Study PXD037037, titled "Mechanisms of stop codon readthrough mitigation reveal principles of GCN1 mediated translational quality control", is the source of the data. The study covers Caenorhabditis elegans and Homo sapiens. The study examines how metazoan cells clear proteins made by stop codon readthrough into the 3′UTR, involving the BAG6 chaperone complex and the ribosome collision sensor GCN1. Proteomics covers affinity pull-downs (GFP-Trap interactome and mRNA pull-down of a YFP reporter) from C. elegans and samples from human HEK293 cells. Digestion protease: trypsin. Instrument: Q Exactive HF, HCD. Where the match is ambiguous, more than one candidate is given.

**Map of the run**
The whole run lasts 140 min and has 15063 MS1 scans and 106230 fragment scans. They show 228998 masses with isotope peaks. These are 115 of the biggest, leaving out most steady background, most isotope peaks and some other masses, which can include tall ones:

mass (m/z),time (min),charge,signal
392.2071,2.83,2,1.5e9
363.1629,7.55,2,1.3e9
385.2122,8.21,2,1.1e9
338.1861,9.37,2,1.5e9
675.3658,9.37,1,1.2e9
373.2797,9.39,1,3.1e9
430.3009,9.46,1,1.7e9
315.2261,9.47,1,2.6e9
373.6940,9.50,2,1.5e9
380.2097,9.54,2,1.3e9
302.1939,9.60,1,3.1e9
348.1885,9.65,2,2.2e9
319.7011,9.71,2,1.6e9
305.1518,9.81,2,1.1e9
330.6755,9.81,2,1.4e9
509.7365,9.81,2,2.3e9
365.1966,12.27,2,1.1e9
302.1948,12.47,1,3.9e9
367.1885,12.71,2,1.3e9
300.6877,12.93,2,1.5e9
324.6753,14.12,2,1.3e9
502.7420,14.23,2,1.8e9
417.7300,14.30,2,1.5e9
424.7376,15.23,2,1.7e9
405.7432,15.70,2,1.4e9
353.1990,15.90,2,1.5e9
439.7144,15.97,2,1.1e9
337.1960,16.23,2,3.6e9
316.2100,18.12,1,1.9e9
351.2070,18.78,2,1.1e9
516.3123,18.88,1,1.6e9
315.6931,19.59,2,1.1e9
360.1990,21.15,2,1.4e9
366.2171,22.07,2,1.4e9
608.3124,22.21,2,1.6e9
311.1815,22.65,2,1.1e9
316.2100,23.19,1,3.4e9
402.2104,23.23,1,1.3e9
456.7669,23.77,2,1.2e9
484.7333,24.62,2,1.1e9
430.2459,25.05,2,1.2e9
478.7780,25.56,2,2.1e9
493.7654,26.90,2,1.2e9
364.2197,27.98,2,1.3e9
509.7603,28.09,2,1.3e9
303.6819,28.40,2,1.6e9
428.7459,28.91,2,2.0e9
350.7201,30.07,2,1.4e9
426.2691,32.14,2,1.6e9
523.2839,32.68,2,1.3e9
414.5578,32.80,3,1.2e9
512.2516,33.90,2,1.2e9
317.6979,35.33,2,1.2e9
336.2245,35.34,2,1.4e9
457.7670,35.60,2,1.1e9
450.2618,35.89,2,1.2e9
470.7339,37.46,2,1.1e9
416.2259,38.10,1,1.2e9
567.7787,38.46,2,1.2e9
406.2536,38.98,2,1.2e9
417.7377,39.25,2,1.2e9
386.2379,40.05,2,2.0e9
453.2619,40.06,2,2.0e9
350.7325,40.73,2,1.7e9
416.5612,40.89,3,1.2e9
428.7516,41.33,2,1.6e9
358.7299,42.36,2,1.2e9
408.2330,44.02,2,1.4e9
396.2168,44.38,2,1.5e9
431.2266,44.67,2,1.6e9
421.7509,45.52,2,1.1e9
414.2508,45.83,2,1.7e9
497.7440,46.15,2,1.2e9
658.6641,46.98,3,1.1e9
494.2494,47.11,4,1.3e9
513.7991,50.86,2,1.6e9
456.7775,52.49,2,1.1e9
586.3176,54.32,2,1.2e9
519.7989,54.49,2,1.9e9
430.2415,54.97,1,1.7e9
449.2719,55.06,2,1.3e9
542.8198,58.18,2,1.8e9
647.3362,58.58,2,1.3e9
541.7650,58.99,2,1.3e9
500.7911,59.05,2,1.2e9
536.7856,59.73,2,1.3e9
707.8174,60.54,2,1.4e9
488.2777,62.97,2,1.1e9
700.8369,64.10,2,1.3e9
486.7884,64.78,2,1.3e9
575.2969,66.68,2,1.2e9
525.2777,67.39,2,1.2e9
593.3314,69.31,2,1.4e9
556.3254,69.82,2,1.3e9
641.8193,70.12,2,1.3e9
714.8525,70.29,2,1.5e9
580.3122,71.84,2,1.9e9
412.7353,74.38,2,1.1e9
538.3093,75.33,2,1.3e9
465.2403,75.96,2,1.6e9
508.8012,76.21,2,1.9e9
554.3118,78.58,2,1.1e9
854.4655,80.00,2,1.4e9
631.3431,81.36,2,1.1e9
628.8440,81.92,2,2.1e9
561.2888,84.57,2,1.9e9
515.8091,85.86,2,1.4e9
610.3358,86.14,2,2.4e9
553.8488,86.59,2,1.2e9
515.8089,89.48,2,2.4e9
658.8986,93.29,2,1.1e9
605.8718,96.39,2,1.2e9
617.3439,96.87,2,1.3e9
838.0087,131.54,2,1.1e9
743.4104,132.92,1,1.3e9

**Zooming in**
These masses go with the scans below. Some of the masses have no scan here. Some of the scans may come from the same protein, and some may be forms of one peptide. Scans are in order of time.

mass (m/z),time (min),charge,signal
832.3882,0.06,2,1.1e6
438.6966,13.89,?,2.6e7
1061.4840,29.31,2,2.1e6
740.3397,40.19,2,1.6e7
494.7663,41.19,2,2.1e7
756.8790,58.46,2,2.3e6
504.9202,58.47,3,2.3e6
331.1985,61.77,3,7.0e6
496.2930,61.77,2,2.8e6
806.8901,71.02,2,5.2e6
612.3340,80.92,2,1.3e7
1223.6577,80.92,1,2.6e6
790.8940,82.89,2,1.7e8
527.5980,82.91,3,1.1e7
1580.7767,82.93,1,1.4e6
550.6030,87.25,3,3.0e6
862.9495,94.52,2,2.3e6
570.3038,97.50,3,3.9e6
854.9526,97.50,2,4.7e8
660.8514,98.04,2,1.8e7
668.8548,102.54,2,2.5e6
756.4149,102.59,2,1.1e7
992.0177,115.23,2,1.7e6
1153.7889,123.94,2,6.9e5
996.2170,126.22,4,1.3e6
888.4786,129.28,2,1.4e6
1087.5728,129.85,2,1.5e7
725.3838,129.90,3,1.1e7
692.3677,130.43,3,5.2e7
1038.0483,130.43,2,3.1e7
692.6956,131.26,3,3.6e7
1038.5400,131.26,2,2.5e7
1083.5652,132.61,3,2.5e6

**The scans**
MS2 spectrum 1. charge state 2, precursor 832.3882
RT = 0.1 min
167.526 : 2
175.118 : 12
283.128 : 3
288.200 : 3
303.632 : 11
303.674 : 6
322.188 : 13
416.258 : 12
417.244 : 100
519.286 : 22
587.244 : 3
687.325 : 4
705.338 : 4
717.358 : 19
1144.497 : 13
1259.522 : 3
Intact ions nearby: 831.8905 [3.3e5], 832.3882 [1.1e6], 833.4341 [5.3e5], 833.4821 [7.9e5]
Ranking: unassigned

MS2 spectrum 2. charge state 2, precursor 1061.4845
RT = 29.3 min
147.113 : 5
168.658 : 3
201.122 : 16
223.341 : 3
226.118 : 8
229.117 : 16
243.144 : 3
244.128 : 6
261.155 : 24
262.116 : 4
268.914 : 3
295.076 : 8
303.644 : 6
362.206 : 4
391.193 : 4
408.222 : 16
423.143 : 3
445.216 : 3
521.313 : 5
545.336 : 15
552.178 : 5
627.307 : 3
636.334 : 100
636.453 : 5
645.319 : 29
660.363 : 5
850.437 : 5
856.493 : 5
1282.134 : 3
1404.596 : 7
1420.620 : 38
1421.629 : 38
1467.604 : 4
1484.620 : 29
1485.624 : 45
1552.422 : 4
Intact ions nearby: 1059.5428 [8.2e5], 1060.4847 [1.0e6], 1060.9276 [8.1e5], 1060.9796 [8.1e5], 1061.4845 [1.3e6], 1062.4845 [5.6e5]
Ranking: unidentified

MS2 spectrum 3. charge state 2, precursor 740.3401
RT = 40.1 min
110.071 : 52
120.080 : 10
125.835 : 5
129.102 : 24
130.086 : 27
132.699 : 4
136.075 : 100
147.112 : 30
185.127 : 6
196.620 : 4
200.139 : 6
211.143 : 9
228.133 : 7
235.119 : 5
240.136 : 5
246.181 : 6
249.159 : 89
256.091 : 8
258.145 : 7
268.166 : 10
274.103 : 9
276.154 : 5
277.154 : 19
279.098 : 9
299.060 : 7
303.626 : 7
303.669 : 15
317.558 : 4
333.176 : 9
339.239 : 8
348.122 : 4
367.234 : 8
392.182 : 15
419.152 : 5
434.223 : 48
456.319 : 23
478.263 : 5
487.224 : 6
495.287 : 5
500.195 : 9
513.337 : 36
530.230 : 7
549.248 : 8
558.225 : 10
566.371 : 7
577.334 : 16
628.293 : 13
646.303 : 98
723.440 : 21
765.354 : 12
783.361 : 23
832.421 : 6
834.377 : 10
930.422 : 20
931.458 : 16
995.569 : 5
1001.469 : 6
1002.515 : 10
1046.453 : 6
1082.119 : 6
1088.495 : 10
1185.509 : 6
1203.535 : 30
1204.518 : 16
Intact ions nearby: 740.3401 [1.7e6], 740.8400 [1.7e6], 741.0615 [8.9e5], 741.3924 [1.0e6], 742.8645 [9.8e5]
Ranking:
1. IYDSAFHPDTGEK	65%
2. LYDSAFHPDTGEK	30%
Peak annotations, taking the likeliest candidate:
147.112: y1
276.154: y2
333.176: y3
434.223: y4
549.248: y5
646.303: y6
783.361: y7
930.422: y8
1001.469: y9
1088.495: y10
1203.535: y11
277.154: b2
392.182: b3
834.377: b7
1046.453: b9
1204.518: b11
129.102: y1-H2O
130.086: y1-NH3
258.145: y2-H2O
628.293: y6-H2O
765.354: y7-H2O
1185.509: y11-H2O
249.159: a2
235.119: internal-HP
256.091: internal-DSA-H2O
274.103: internal-DSA
279.098: internal-YD
500.195: internal-PDTGE
110.071: imm H
120.080: imm F
136.075: imm Y

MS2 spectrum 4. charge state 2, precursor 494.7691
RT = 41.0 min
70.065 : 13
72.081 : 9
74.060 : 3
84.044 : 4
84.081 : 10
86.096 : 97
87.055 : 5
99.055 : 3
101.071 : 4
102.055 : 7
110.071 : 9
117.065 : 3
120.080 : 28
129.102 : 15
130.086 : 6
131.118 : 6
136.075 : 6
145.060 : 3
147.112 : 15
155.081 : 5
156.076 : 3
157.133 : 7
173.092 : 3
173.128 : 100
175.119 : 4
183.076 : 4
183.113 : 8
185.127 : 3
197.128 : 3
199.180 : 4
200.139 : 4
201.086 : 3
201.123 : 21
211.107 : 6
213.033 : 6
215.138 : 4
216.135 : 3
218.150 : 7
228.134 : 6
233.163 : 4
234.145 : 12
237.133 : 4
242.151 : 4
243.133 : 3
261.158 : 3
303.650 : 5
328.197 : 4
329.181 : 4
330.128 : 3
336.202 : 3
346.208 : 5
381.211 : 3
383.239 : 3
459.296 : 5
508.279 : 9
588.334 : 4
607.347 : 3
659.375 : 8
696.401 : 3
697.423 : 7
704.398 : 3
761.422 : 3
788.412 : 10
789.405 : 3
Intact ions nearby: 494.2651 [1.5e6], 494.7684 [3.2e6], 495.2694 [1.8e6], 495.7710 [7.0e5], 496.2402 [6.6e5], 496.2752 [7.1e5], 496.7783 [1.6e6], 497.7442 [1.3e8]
Ranking:
1. SLEAELQAK	99%
Peak annotations:
147.112: y1
218.150: y2
346.208: y3
459.296: y4
588.334: y5
659.375: y6
788.412: y7
201.123: b2
129.102: y1-H2O
130.086: y1-NH3
200.139: y2-H2O
328.197: y3-H2O
329.181: y3-NH3
183.113: b2-H2O
173.128: a2
173.092: internal-EA-CO
183.076: internal-EA-H2O
201.086: internal-EA
215.138: internal-LE-CO
242.151: internal-LQ
243.133: internal-LE
330.128: internal-EAE
84.044: imm E-H2O
84.081: imm K-NH3
86.096: imm L/I
101.071: imm Q
102.055: imm E

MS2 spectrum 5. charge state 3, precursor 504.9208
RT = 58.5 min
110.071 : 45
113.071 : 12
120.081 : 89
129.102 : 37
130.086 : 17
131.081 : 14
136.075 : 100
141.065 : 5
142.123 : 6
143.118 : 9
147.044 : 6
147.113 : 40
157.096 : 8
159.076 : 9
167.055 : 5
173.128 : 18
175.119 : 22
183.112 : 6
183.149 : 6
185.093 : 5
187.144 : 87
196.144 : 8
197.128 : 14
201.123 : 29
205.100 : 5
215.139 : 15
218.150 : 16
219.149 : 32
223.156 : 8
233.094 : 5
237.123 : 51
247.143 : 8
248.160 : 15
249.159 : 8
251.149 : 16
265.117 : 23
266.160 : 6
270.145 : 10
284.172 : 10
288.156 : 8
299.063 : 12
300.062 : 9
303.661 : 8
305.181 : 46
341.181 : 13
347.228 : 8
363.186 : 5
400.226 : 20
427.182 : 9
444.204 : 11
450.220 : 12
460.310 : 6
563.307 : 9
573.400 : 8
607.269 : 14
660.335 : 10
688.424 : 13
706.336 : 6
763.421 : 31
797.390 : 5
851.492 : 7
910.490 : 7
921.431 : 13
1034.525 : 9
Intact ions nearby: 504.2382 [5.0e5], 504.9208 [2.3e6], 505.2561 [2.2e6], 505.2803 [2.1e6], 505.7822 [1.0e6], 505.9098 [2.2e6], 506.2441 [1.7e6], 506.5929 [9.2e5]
Ranking:
1. TLTYLSQVYC(+57.02)HK	99%
Peak annotations:
147.113: y1
284.172: y2
444.204: y3
607.269: y4
706.336: y5
921.431: y7
1034.525: y8
215.139: b2
129.102: y1-H2O
130.086: y1-NH3
266.160: y2-H2O
427.182: y3-NH3
197.128: b2-H2O
187.144: a2
110.071: imm H
136.075: imm Y
Probably mixed in: GTYDILVTK (2+), giving b2 159.076, y2 248.160, y3 347.228, y5 573.400, y6 688.424, y7 851.492

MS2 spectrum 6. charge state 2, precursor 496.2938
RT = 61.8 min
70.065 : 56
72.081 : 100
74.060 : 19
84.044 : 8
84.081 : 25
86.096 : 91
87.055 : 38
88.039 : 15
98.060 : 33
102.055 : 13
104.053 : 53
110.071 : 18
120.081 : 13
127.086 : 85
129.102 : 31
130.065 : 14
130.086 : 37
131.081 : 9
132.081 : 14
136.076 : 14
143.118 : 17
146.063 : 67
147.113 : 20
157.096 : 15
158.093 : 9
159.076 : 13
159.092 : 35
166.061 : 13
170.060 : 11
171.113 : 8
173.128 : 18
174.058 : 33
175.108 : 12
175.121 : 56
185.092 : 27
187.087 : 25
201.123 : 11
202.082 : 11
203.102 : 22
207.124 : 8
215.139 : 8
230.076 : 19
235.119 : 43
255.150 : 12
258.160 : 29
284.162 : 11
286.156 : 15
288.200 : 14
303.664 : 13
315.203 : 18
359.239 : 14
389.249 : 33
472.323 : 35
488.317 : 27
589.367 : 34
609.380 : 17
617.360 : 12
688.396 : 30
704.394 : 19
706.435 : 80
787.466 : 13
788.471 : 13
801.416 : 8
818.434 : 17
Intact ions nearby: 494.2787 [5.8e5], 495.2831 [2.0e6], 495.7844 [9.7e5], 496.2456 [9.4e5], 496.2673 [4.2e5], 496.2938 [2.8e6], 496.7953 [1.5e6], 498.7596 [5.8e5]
Ranking:
1. VWPHLALR	98%
Peak annotations:
175.121: y1
288.200: y2
359.239: y3
472.323: y4
609.380: y5
706.435: y6
286.156: b2
704.394: b6
158.093: y1-NH3
258.160: a2
70.065: imm P
72.081: imm V
86.096: imm L/I
110.071: imm H
159.092: imm W

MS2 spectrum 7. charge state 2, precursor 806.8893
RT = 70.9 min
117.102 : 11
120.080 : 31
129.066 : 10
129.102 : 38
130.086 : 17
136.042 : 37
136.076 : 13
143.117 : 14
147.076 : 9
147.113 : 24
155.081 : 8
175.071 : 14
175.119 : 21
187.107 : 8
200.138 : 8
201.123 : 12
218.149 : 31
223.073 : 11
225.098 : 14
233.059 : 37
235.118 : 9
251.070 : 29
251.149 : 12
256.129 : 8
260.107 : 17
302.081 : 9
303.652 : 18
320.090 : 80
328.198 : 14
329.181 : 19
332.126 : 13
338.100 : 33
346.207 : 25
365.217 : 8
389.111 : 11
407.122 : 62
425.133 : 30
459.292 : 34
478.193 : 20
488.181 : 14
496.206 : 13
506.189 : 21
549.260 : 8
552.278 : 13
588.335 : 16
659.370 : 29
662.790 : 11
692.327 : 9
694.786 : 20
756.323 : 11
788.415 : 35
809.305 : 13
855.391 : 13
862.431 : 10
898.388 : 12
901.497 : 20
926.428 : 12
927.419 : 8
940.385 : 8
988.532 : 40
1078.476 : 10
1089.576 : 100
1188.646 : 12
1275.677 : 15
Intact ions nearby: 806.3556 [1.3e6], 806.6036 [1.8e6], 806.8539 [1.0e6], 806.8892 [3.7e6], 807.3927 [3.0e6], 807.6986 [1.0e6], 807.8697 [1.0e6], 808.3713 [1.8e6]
Against scan 4, the neutral mass is about 624.24 Da heavier. Recurring here: that scan's y1, y2, y3, y4, y5, y6 and y7.
Ranking:
1. SSM(+31.99)SVTSLEAELQAK	90%
Peak annotations:
147.113: y1
218.149: y2
346.207: y3
459.292: y4
588.335: y5
659.370: y6
788.415: y7
901.497: y8
988.532: y9
1089.576: y10
1188.646: y11
1275.677: y12
175.071: b2
338.100: b3
425.133: b4
129.102: y1-H2O
130.086: y1-NH3
200.138: y2-H2O
201.123: y2-NH3
328.198: y3-H2O
329.181: y3-NH3
320.090: b3-H2O
407.122: b4-H2O
506.189: b5-H2O
147.076: a2
187.107: internal-SV
223.073: internal-SM(+31.99)-CO
233.059: internal-SM(+31.99)-H2O
251.070: internal-SM(+31.99)

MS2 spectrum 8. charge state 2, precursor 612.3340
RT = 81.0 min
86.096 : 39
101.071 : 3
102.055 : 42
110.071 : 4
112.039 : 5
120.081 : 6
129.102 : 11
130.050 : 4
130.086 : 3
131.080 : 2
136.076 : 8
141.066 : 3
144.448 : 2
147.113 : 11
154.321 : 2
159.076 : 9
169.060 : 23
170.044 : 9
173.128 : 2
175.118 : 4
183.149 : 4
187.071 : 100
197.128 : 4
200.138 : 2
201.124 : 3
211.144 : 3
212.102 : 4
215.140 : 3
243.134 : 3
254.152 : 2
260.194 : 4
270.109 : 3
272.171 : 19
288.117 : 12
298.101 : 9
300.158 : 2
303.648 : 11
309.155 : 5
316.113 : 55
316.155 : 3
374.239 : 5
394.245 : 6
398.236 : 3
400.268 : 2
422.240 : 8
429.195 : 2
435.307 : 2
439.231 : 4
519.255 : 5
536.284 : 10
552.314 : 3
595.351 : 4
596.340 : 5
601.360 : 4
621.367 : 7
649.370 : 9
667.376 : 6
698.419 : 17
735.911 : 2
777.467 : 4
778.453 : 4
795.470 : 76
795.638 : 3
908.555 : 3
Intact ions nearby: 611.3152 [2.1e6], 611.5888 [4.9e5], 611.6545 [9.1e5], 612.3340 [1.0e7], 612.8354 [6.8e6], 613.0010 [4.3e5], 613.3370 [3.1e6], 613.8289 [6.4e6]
Ranking:
1. (+42.01)-SGELPPNINIK	99%
Peak annotations:
147.113: y1
260.194: y2
374.239: y3
601.360: y5
698.419: y6
795.470: y7
398.236: y7 2+
908.555: y8
130.050: b1
187.071: b2
316.113: b3
429.195: b4
129.102: y1-H2O
130.086: y1-NH3
778.453: y7-NH3
169.060: b2-H2O
298.101: b3-H2O
102.055: a1
159.076: a2
288.117: a3
183.149: internal-LP-CO
211.144: internal-LP
212.102: internal-PN
215.140: internal-EL-CO
243.134: internal-EL
309.155: internal-PPN
422.240: internal-LPPN
439.231: internal-PNIN
536.284: internal-PPNIN
552.314: internal-PNINI
86.096: imm L/I

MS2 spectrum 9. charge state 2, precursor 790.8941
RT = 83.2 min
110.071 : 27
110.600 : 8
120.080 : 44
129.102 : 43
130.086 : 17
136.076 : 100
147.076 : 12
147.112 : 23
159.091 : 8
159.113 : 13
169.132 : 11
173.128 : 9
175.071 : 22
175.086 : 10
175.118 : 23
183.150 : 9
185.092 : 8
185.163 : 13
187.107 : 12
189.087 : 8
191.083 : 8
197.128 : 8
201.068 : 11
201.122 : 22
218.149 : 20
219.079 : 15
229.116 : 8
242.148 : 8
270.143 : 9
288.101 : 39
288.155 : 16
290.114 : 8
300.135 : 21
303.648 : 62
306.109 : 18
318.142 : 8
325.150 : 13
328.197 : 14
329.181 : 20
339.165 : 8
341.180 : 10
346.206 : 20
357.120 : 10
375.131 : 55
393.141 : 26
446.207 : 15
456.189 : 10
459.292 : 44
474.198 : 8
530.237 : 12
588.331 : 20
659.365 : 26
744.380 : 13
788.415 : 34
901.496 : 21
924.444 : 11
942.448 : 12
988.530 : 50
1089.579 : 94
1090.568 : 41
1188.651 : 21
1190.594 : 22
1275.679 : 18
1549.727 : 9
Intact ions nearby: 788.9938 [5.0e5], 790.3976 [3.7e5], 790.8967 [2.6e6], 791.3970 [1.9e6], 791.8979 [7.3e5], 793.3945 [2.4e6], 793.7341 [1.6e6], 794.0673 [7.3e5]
Against scan 7, this peptide measures about 31.99 Da lighter. Recurring here: scan 7's y5, y6, y7, y8, y9, y10, y11 and y12. Moved by the same mass: scan 7's b3 to 306.109, b4 to 393.141.
Ranking:
1. SSMSVTSLEAELQAK	99%
Peak annotations:
147.112: y1
218.149: y2
346.206: y3
459.292: y4
588.331: y5
659.365: y6
788.415: y7
901.496: y8
988.530: y9
1089.579: y10
1188.651: y11
1275.679: y12
175.071: b2
306.109: b3
393.141: b4
129.102: y1-H2O
130.086: y1-NH3
201.122: y2-NH3
328.197: y3-H2O
329.181: y3-NH3
288.101: b3-H2O
375.131: b4-H2O
474.198: b5-H2O
147.076: a2
159.113: internal-SV-CO
187.107: internal-SV
189.087: internal-TS
191.083: internal-SM-CO
201.068: internal-SM-H2O
219.079: internal-SM
242.148: internal-LQ
270.143: internal-SVT-H2O
288.155: internal-SVT

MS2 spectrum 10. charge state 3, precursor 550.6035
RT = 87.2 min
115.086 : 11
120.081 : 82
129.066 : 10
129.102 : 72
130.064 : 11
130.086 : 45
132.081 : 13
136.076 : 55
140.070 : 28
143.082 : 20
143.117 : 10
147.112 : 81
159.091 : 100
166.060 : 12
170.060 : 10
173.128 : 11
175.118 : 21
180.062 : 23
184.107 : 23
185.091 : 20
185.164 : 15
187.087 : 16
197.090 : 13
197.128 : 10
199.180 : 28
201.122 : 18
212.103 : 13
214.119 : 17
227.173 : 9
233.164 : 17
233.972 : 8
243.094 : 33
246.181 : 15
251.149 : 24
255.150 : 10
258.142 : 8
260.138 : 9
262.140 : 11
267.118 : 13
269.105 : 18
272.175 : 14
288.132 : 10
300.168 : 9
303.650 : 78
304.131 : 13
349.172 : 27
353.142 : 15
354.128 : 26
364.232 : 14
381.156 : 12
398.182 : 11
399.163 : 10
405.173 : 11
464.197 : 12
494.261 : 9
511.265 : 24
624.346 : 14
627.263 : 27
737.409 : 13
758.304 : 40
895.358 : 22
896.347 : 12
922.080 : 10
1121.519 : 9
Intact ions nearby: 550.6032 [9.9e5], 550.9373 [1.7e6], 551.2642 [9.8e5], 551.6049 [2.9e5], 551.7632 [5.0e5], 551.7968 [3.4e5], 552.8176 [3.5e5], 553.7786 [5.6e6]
Ranking:
1. QTWLLLHMYDSDK	99%
Peak annotations:
147.112: y1
262.140: y2
349.172: y3
464.197: y4
627.263: y5
758.304: y6
895.358: y7
1121.519: y9
129.102: y1-H2O
130.086: y1-NH3
212.103: b2-H2O
398.182: b3-H2O
399.163: b3-NH3
511.265: b4-H2O
624.346: b5-H2O
364.232: internal-LLH
136.076: imm Y
159.091: imm W

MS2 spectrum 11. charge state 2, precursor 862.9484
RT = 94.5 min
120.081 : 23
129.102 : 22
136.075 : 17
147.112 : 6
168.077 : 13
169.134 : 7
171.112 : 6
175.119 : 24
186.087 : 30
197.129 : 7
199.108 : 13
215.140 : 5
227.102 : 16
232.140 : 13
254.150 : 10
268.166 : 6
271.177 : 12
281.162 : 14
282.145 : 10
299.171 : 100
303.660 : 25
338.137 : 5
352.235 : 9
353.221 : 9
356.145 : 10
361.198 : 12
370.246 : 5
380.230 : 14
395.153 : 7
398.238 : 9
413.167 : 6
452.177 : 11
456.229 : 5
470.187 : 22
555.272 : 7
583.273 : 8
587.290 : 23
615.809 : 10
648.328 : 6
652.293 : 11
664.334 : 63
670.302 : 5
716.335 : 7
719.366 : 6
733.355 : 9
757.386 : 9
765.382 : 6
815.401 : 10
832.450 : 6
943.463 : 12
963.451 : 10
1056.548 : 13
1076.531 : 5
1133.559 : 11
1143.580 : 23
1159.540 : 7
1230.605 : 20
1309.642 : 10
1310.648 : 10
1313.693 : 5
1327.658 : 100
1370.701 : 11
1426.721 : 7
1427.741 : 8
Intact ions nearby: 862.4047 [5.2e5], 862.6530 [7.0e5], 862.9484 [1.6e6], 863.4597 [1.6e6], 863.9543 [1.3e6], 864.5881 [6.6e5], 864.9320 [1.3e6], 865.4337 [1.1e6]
Ranking: no peptide assigned

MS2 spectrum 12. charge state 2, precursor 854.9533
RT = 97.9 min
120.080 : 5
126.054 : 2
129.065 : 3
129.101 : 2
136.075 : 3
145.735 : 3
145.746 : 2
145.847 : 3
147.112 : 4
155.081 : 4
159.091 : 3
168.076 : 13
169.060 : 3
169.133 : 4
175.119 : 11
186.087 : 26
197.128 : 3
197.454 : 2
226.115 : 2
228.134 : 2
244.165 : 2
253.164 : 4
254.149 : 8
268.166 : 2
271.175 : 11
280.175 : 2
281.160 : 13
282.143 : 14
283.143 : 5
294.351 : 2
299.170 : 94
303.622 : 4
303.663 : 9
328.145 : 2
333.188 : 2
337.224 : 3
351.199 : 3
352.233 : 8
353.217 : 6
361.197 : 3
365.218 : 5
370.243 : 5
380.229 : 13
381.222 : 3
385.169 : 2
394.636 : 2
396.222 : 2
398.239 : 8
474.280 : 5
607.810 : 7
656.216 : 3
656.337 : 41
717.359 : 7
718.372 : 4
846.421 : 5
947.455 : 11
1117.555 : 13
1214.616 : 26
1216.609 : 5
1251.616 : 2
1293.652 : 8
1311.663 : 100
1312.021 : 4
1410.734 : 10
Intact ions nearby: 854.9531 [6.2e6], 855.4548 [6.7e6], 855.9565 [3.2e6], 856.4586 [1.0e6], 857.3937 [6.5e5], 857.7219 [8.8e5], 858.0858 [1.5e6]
Ranking:
1. QGIVPPGLTENELWR	99%
Peak annotations:
175.119: y1
361.197: y2
474.280: y3
717.359: y5
947.455: y7
1117.555: y9
1214.616: y10
607.810: y10 2+
1311.663: y11
656.337: y11 2+
1410.734: y12
186.087: b2
299.170: b3
398.239: b4
1293.652: y11-H2O
168.076: b2-H2O
169.060: b2-NH3
281.160: b3-H2O
282.143: b3-NH3
380.229: b4-H2O
271.175: a3
370.243: a4
155.081: internal-PG
169.133: internal-VP-CO
197.128: internal-VP
268.166: internal-PGL
351.199: internal-VPPG
365.218: internal-PPGL
159.091: imm W

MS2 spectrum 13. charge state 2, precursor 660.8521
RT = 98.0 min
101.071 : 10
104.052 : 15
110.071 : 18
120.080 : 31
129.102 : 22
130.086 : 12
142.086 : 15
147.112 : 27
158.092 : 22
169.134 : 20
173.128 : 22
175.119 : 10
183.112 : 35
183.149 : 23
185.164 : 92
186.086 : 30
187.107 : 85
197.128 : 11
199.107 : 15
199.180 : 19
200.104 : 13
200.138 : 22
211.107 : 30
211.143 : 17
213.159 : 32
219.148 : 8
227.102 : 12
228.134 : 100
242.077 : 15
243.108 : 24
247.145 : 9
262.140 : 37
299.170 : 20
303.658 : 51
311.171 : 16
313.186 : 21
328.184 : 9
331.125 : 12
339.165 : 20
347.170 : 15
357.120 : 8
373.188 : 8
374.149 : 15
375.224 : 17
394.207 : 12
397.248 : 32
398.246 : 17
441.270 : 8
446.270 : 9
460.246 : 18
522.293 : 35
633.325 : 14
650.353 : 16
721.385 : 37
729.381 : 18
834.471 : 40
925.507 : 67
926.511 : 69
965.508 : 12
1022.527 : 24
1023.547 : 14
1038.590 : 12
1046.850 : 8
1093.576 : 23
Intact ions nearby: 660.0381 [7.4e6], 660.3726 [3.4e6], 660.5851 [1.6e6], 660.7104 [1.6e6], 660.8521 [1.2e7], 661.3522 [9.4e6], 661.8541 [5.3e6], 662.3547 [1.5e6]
Ranking:
1. INAGMLAQFIDK	99%
Peak annotations:
147.112: y1
262.140: y2
375.224: y3
522.293: y4
650.353: y5
721.385: y6
834.471: y7
965.508: y8
1022.527: y9
1093.576: y10
228.134: b2
299.170: b3
129.102: y1-H2O
130.086: y1-NH3
633.325: y5-NH3
211.107: b2-NH3
339.165: b4-NH3
200.138: a2
243.108: internal-NAG
313.186: internal-LAQ
347.170: internal-AQF
373.188: internal-AGML
374.149: internal-NAGM
101.071: imm Q
104.052: imm M
120.080: imm F

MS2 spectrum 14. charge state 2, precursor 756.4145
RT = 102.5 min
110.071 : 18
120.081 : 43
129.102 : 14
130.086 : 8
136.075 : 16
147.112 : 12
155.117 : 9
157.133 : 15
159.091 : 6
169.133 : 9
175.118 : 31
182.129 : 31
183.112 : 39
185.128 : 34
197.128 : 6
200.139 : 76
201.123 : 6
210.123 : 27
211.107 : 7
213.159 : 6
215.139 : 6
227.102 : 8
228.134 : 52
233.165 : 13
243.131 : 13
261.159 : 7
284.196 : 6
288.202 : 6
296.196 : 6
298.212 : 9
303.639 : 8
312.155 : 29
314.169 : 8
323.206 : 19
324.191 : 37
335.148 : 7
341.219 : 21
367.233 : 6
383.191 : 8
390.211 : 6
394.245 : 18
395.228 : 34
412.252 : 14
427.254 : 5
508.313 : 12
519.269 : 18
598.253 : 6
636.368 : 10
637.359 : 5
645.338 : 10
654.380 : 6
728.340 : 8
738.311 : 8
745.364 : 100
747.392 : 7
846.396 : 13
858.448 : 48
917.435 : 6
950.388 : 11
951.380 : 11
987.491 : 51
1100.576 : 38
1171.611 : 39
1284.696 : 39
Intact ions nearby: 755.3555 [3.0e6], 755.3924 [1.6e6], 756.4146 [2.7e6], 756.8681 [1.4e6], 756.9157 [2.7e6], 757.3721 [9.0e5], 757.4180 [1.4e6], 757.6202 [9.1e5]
Ranking:
1. QVLALELPEALC(+57.02)R	99%
Peak annotations:
175.118: y1
335.148: y2
519.269: y4
745.364: y6
858.448: y7
987.491: y8
1100.576: y9
1171.611: y10
1284.696: y11
228.134: b2
341.219: b3
412.252: b4
654.380: b6
728.340: y6-NH3
210.123: b2-H2O
211.107: b2-NH3
323.206: b3-H2O
324.191: b3-NH3
394.245: b4-H2O
395.228: b4-NH3
508.313: b5-NH3
636.368: b6-H2O
637.359: b6-NH3
200.139: a2
157.133: internal-LA-CO
185.128: internal-LA
213.159: internal-VL
215.139: internal-LE-CO
227.102: internal-PE
243.131: internal-LE
284.196: internal-VLA
298.212: internal-LAL
314.169: internal-ALE
427.254: internal-LALE

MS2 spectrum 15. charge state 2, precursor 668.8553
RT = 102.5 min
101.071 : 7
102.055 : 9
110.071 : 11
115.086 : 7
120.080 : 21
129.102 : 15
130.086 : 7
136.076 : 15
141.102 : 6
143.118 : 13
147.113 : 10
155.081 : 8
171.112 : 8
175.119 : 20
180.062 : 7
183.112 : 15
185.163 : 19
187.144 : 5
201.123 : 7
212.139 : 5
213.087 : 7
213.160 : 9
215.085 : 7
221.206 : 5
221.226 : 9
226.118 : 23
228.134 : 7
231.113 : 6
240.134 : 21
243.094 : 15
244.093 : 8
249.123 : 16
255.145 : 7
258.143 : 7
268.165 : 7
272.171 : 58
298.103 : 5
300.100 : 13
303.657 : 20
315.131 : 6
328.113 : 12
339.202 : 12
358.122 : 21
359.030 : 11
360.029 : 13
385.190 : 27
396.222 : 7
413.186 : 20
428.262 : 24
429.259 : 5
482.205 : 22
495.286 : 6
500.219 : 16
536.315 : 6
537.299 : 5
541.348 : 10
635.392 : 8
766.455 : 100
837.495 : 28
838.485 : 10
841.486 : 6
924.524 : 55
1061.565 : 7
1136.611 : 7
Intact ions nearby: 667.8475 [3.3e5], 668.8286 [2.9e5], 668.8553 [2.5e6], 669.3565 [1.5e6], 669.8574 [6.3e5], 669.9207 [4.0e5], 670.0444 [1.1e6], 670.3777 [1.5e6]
Ranking:
1. C(+39.99)VGLSAPQLGVPR	70%
Peak annotations:
175.119: y1
272.171: y2
428.262: y4
541.348: y5
766.455: y7
837.495: y8
924.524: y9
300.100: b3
413.186: b4
500.219: b5
255.145: y2-NH3
482.205: b5-H2O
215.085: a2
385.190: a4
143.118: internal-GL-CO
171.112: internal-GL
183.112: internal-LS-H2O
201.123: internal-LS
226.118: internal-PQ
240.134: internal-GLS-H2O
258.143: internal-GLS
339.202: internal-PQL
396.222: internal-PQLG
101.071: imm Q

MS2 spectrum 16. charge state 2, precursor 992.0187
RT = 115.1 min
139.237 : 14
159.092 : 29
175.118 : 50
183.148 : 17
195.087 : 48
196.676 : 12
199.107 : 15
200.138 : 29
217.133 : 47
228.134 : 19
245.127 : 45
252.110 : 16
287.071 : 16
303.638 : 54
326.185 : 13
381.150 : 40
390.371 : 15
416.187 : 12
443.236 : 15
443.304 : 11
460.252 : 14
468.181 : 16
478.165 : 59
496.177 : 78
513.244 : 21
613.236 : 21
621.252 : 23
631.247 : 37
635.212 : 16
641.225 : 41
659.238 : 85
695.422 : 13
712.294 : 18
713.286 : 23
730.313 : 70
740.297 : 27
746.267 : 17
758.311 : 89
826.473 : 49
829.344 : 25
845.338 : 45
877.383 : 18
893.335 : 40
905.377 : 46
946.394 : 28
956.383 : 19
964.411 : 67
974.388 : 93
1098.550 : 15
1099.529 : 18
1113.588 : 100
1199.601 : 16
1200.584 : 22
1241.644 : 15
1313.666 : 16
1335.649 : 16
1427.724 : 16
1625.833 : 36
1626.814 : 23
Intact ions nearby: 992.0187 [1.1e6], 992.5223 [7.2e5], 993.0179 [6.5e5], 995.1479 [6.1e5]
Ranking:
1. FPLPTWQPVTAVGEGLDR	90%
Peak annotations:
175.118: y1
460.252: y4
1113.588: y11
1241.644: y12
1427.724: y13
1625.833: y15
245.127: b2
217.133: a2
159.092: imm W

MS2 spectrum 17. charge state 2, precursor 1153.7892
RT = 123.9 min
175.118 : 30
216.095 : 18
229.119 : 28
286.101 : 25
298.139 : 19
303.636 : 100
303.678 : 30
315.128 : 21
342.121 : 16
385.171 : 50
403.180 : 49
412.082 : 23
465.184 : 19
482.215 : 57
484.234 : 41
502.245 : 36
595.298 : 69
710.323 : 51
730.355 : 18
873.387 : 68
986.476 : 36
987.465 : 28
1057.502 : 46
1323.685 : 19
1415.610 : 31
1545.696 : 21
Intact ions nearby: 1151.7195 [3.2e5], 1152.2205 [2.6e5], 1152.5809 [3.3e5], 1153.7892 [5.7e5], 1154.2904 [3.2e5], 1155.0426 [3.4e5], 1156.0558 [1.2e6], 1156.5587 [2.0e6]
Ranking: no confident match

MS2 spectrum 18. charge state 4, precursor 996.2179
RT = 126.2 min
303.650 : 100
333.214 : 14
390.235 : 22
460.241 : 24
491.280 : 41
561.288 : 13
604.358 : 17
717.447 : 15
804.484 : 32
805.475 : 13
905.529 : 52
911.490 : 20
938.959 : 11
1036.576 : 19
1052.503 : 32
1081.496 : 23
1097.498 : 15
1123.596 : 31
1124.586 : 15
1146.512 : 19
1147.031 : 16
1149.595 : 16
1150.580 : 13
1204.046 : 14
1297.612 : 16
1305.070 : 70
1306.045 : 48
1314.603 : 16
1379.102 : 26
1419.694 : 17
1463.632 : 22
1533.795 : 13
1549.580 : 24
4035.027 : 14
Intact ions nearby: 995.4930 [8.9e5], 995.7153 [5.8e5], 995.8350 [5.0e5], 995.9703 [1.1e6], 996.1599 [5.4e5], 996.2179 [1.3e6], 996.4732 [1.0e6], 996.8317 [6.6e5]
Ranking:
1. SLALDIDRDAEDQNRYLDGMDSDFTSMTSLLTGSVK via the M+2 peak	90%
Peak annotations:
333.214: y3
390.235: y4
491.280: y5
604.358: y6
717.447: y7
804.484: y8
905.529: y9
1036.576: y10
1123.596: y11
1314.603: b12
1052.503: b18 2+
1146.512: b20 2+
1204.046: b21 2+
1305.070: b23 2+
1297.612: b12-NH3
1463.632: b26-H2O 2+

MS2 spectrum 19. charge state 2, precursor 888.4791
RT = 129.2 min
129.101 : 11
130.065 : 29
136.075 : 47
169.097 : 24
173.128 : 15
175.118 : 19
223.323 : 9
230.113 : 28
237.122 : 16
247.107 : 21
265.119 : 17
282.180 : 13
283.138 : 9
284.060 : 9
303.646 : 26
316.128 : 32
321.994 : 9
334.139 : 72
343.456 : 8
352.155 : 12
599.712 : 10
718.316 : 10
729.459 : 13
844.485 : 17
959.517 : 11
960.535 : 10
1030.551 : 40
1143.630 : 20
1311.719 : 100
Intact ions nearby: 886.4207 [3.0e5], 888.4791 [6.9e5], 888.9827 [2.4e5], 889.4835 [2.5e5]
Ranking:
1. YTSLPALADDILQLSR	99%
Peak annotations:
175.118: y1
729.459: y6
844.485: y7
959.517: y8
1030.551: y9
1143.630: y10
1311.719: y12
265.119: b2
352.155: b3
247.107: b2-H2O
334.139: b3-H2O
237.122: a2
169.097: internal-PA
282.180: internal-LPA
136.075: imm Y

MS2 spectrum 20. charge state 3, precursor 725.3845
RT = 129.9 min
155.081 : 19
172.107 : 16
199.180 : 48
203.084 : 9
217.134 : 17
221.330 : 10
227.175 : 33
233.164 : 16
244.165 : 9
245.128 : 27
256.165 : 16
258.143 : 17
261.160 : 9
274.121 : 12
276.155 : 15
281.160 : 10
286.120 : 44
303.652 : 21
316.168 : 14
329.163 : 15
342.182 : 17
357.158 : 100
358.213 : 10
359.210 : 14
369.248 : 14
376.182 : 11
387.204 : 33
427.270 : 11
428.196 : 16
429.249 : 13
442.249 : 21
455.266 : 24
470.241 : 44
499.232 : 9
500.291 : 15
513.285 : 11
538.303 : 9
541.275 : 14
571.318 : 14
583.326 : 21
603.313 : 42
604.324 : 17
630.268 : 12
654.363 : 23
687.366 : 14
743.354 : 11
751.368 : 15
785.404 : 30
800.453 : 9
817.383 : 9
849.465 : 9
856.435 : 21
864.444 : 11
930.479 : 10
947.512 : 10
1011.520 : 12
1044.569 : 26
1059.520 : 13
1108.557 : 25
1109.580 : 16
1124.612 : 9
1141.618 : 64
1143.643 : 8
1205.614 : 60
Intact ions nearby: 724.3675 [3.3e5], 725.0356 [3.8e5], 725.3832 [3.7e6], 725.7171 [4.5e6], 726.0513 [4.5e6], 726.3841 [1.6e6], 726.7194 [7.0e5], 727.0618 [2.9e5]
Ranking:
1. ILMAAPGMAIPPFIM(+15.99)NTLEK	99%
Peak annotations:
276.155: y2
604.324: y5
751.368: y6
376.182: y6 2+
864.444: y7
1011.520: y8
1108.557: y9
1205.614: y10
603.313: y10 2+
227.175: b2
358.213: b3
429.249: b4
500.291: b5
654.363: b7
785.404: b8
856.435: b9
258.143: y2-H2O
687.366: y6-CH4SO
947.512: y8-CH4SO
1044.569: y9-CH4SO
1141.618: y10-CH4SO
199.180: a2
274.121: internal-MAA
286.120: internal-PGM
316.168: internal-LMA
342.182: internal-PPF
357.158: internal-APGM
387.204: internal-LMAA
455.266: internal-IPPF
470.241: internal-PGMAI

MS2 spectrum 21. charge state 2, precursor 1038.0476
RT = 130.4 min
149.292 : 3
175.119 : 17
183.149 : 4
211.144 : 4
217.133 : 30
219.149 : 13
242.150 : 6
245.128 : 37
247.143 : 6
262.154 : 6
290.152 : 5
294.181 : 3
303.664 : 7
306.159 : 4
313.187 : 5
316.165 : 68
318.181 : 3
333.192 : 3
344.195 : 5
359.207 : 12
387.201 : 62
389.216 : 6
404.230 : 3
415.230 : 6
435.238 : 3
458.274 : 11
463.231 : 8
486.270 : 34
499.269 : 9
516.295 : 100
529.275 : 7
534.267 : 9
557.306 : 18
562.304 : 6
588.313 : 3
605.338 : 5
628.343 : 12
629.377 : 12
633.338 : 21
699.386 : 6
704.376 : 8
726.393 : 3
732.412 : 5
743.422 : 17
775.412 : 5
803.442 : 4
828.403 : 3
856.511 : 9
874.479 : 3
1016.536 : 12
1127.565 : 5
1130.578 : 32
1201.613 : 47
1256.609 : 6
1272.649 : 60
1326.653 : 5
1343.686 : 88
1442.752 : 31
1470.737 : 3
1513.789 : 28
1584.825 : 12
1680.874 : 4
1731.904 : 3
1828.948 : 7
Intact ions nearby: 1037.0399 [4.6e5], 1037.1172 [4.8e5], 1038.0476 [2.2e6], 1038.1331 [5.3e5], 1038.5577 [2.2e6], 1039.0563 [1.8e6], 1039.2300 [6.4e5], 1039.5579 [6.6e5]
Ranking:
1. FVPFAAVAAANC(+57.02)INIPLMR	99%
Peak annotations:
175.119: y1
306.159: y2
516.295: y4
629.377: y5
743.422: y6
856.511: y7
1016.536: y8
1130.578: y9
1201.613: y10
1272.649: y11
1343.686: y12
1442.752: y13
1513.789: y14
1584.825: y15
1731.904: y16
1828.948: y17
247.143: b2
344.195: b3
562.304: b5
633.338: b6
732.412: b7
803.442: b8
874.479: b9
499.269: y4-NH3
726.393: y6-NH3
1326.653: y12-NH3
219.149: a2
183.149: internal-IP-CO
211.144: internal-IP
217.133: internal-PF-CO
242.150: internal-AAV
245.128: internal-PF
313.187: internal-AAVA
316.165: internal-PFA
387.201: internal-PFAA
389.216: internal-FAAV
415.230: internal-VPFA
486.270: internal-PFAAV
557.306: internal-PFAAVA

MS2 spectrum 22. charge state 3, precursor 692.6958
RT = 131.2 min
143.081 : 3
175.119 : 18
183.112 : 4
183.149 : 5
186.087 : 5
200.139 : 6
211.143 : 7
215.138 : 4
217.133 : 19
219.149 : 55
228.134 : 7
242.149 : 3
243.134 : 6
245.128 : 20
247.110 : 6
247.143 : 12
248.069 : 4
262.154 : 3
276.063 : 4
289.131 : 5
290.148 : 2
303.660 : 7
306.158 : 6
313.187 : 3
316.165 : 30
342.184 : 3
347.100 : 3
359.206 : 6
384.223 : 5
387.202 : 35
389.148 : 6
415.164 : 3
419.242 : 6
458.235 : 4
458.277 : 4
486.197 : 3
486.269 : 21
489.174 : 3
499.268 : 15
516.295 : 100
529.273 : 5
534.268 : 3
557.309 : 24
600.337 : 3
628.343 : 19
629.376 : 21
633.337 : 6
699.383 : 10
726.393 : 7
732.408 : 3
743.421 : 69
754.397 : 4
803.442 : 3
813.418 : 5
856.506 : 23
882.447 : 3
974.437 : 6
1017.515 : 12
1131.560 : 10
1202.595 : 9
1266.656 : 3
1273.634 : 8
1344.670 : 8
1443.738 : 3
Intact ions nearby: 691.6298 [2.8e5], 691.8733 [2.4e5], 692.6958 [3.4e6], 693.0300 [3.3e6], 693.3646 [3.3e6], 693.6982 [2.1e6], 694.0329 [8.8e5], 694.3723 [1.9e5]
Against scan 21, the neutral mass is about 0.98 Da heavier. The peaks in common include scan 21's b7, b8, y1, y2, y4, y5, y6 and y7. Shifted by that mass: scan 21's y9 to 1131.560, y10 to 1202.595, y11 to 1273.634, y12 to 1344.670, y13 to 1443.738.
Ranking:
1. FVPFAAVAAAN(+0.98)C(+57.02)INIPLMR	98%
Peak annotations:
175.119: y1
306.158: y2
419.242: y3
516.295: y4
629.376: y5
743.421: y6
856.506: y7
1131.560: y9
1202.595: y10
1273.634: y11
1344.670: y12
1443.738: y13
247.143: b2
633.337: b6
732.408: b7
803.442: b8
289.131: y2-NH3
499.268: y4-NH3
726.393: y6-NH3
219.149: a2
143.081: internal-AA
183.149: internal-IP-CO
200.139: internal-IN-CO
211.143: internal-IP
217.133: internal-PF-CO
228.134: internal-IN
242.149: internal-AAV
245.128: internal-PF
248.069: internal-N(+0.98)C(+57.02)-CO
276.063: internal-N(+0.98)C(+57.02)
290.148: internal-FAA
313.187: internal-AAVA
316.165: internal-PFA
342.184: internal-PLM
347.100: internal-AN(+0.98)C(+57.02)
387.202: internal-PFAA
389.148: internal-N(+0.98)C(+57.02)I
486.269: internal-PFAAV
557.309: internal-PFAAVA

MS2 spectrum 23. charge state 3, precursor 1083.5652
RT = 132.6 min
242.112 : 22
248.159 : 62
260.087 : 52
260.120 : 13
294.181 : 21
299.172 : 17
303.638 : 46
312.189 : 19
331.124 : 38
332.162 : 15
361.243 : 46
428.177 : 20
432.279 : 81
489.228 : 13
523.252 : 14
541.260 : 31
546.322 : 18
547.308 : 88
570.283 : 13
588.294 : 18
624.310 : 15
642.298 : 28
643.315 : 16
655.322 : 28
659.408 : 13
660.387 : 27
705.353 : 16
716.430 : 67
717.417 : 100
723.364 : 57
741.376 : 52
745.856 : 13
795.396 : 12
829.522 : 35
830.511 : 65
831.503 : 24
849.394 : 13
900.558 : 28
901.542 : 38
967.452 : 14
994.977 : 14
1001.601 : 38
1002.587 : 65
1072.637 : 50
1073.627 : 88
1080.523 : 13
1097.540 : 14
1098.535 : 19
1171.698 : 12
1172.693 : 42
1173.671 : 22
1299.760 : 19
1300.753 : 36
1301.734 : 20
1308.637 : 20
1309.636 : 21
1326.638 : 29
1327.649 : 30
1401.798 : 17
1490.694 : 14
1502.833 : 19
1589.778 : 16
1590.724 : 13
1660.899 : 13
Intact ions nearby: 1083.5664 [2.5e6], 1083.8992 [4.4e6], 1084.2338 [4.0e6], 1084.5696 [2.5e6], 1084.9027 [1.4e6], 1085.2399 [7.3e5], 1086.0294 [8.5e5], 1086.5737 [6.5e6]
Ranking:
1. SGDAPLTVNELGTAYVSATTGAVATALGLN(+0.98)ALTK	85%
Peak annotations:
248.159: y2
361.243: y3
432.279: y4
547.308: y5
660.387: y6
717.417: y7
830.511: y8
901.542: y9
1002.587: y10
1073.627: y11
1172.693: y12
1300.753: y14
1401.798: y15
1502.833: y16
1660.899: y18
260.087: b3
331.124: b4
428.177: b5
541.260: b6
642.298: b7
741.376: b8
1097.540: b11
1326.638: b14
523.252: b6-H2O
624.310: b7-H2O
723.364: b8-H2O
967.452: b10-NH3
1080.523: b11-NH3
1308.637: b14-H2O
1309.636: b14-NH3
294.181: internal-PLT-H2O
299.172: internal-GAVA
312.189: internal-PLT
1098.535: b11 isotope
1327.649: b14 isotope

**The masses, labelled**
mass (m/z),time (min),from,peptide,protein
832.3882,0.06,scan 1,not assigned,-
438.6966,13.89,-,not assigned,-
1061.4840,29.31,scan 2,not assigned,-
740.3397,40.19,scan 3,IYDSAFHPDTGEK (I or L uncertain),SFXN1 (or a close relative)
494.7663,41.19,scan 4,SLEAELQAK,SFXN1
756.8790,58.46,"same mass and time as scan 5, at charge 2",TLTYLSQVYC(+57.02)HK,PGAP4
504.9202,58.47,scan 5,TLTYLSQVYC(+57.02)HK,PGAP4
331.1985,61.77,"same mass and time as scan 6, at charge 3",VWPHLALR,FOXRED1
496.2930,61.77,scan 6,VWPHLALR,FOXRED1
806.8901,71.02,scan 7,SSM(+31.99)SVTSLEAELQAK,SFXN1
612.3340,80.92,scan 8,(+42.01)-SGELPPNINIK,SFXN1
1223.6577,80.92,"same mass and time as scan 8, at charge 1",(+42.01)-SGELPPNINIK,SFXN1
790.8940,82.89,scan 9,SSMSVTSLEAELQAK,SFXN1
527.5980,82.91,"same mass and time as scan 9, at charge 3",SSMSVTSLEAELQAK,SFXN1
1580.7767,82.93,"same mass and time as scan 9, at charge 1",SSMSVTSLEAELQAK,SFXN1
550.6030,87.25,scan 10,QTWLLLHMYDSDK,CHLSN
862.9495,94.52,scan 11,not assigned,-
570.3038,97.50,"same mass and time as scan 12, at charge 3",QGIVPPGLTENELWR,SFXN1
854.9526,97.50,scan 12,QGIVPPGLTENELWR,SFXN1
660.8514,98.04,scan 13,INAGMLAQFIDK,RPA3
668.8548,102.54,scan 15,C(+39.99)VGLSAPQLGVPR (uncertain),"PDF, if the peptide is right"
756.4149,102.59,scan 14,QVLALELPEALC(+57.02)R,PDF
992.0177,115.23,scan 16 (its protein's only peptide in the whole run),FPLPTWQPVTAVGEGLDR,ANTKMT (rests on one peptide)
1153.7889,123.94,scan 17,not assigned,-
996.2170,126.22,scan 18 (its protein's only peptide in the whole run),SLALDIDRDAEDQNRYLDGMDSDFTSMTSLLTGSVK via the M+2 peak,BET1L (rests on one peptide)
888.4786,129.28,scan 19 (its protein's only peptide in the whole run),YTSLPALADDILQLSR,MIGA2 (rests on one peptide)
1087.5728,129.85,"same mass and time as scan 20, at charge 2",ILMAAPGMAIPPFIM(+15.99)NTLEK,SFXN1
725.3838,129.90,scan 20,ILMAAPGMAIPPFIM(+15.99)NTLEK,SFXN1
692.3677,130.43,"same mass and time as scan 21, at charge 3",FVPFAAVAAANC(+57.02)INIPLMR,SFXN1 (or a close relative)
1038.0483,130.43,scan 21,FVPFAAVAAANC(+57.02)INIPLMR,SFXN1 (or a close relative)
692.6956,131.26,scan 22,FVPFAAVAAAN(+0.98)C(+57.02)INIPLMR,SFXN1 (or a close relative)
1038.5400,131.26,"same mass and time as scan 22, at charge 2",FVPFAAVAAAN(+0.98)C(+57.02)INIPLMR,SFXN1 (or a close relative)
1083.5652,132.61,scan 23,SGDAPLTVNELGTAYVSATTGAVATALGLN(+0.98)ALTK,SFXN1

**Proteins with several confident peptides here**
- Scans 3, 4, 7, 8, 9, 12, 20, 21, 22 and 23: 8 peptides of Sideroflexin-1 (SFXN1, Q9H9B4, Homo sapiens). These scans cover residues 2-12, 56-70, 74-86, 137-170, 179-197, 234-253 and 291-305 of its 322 residues. 2 of the peptides could also come from a close relative.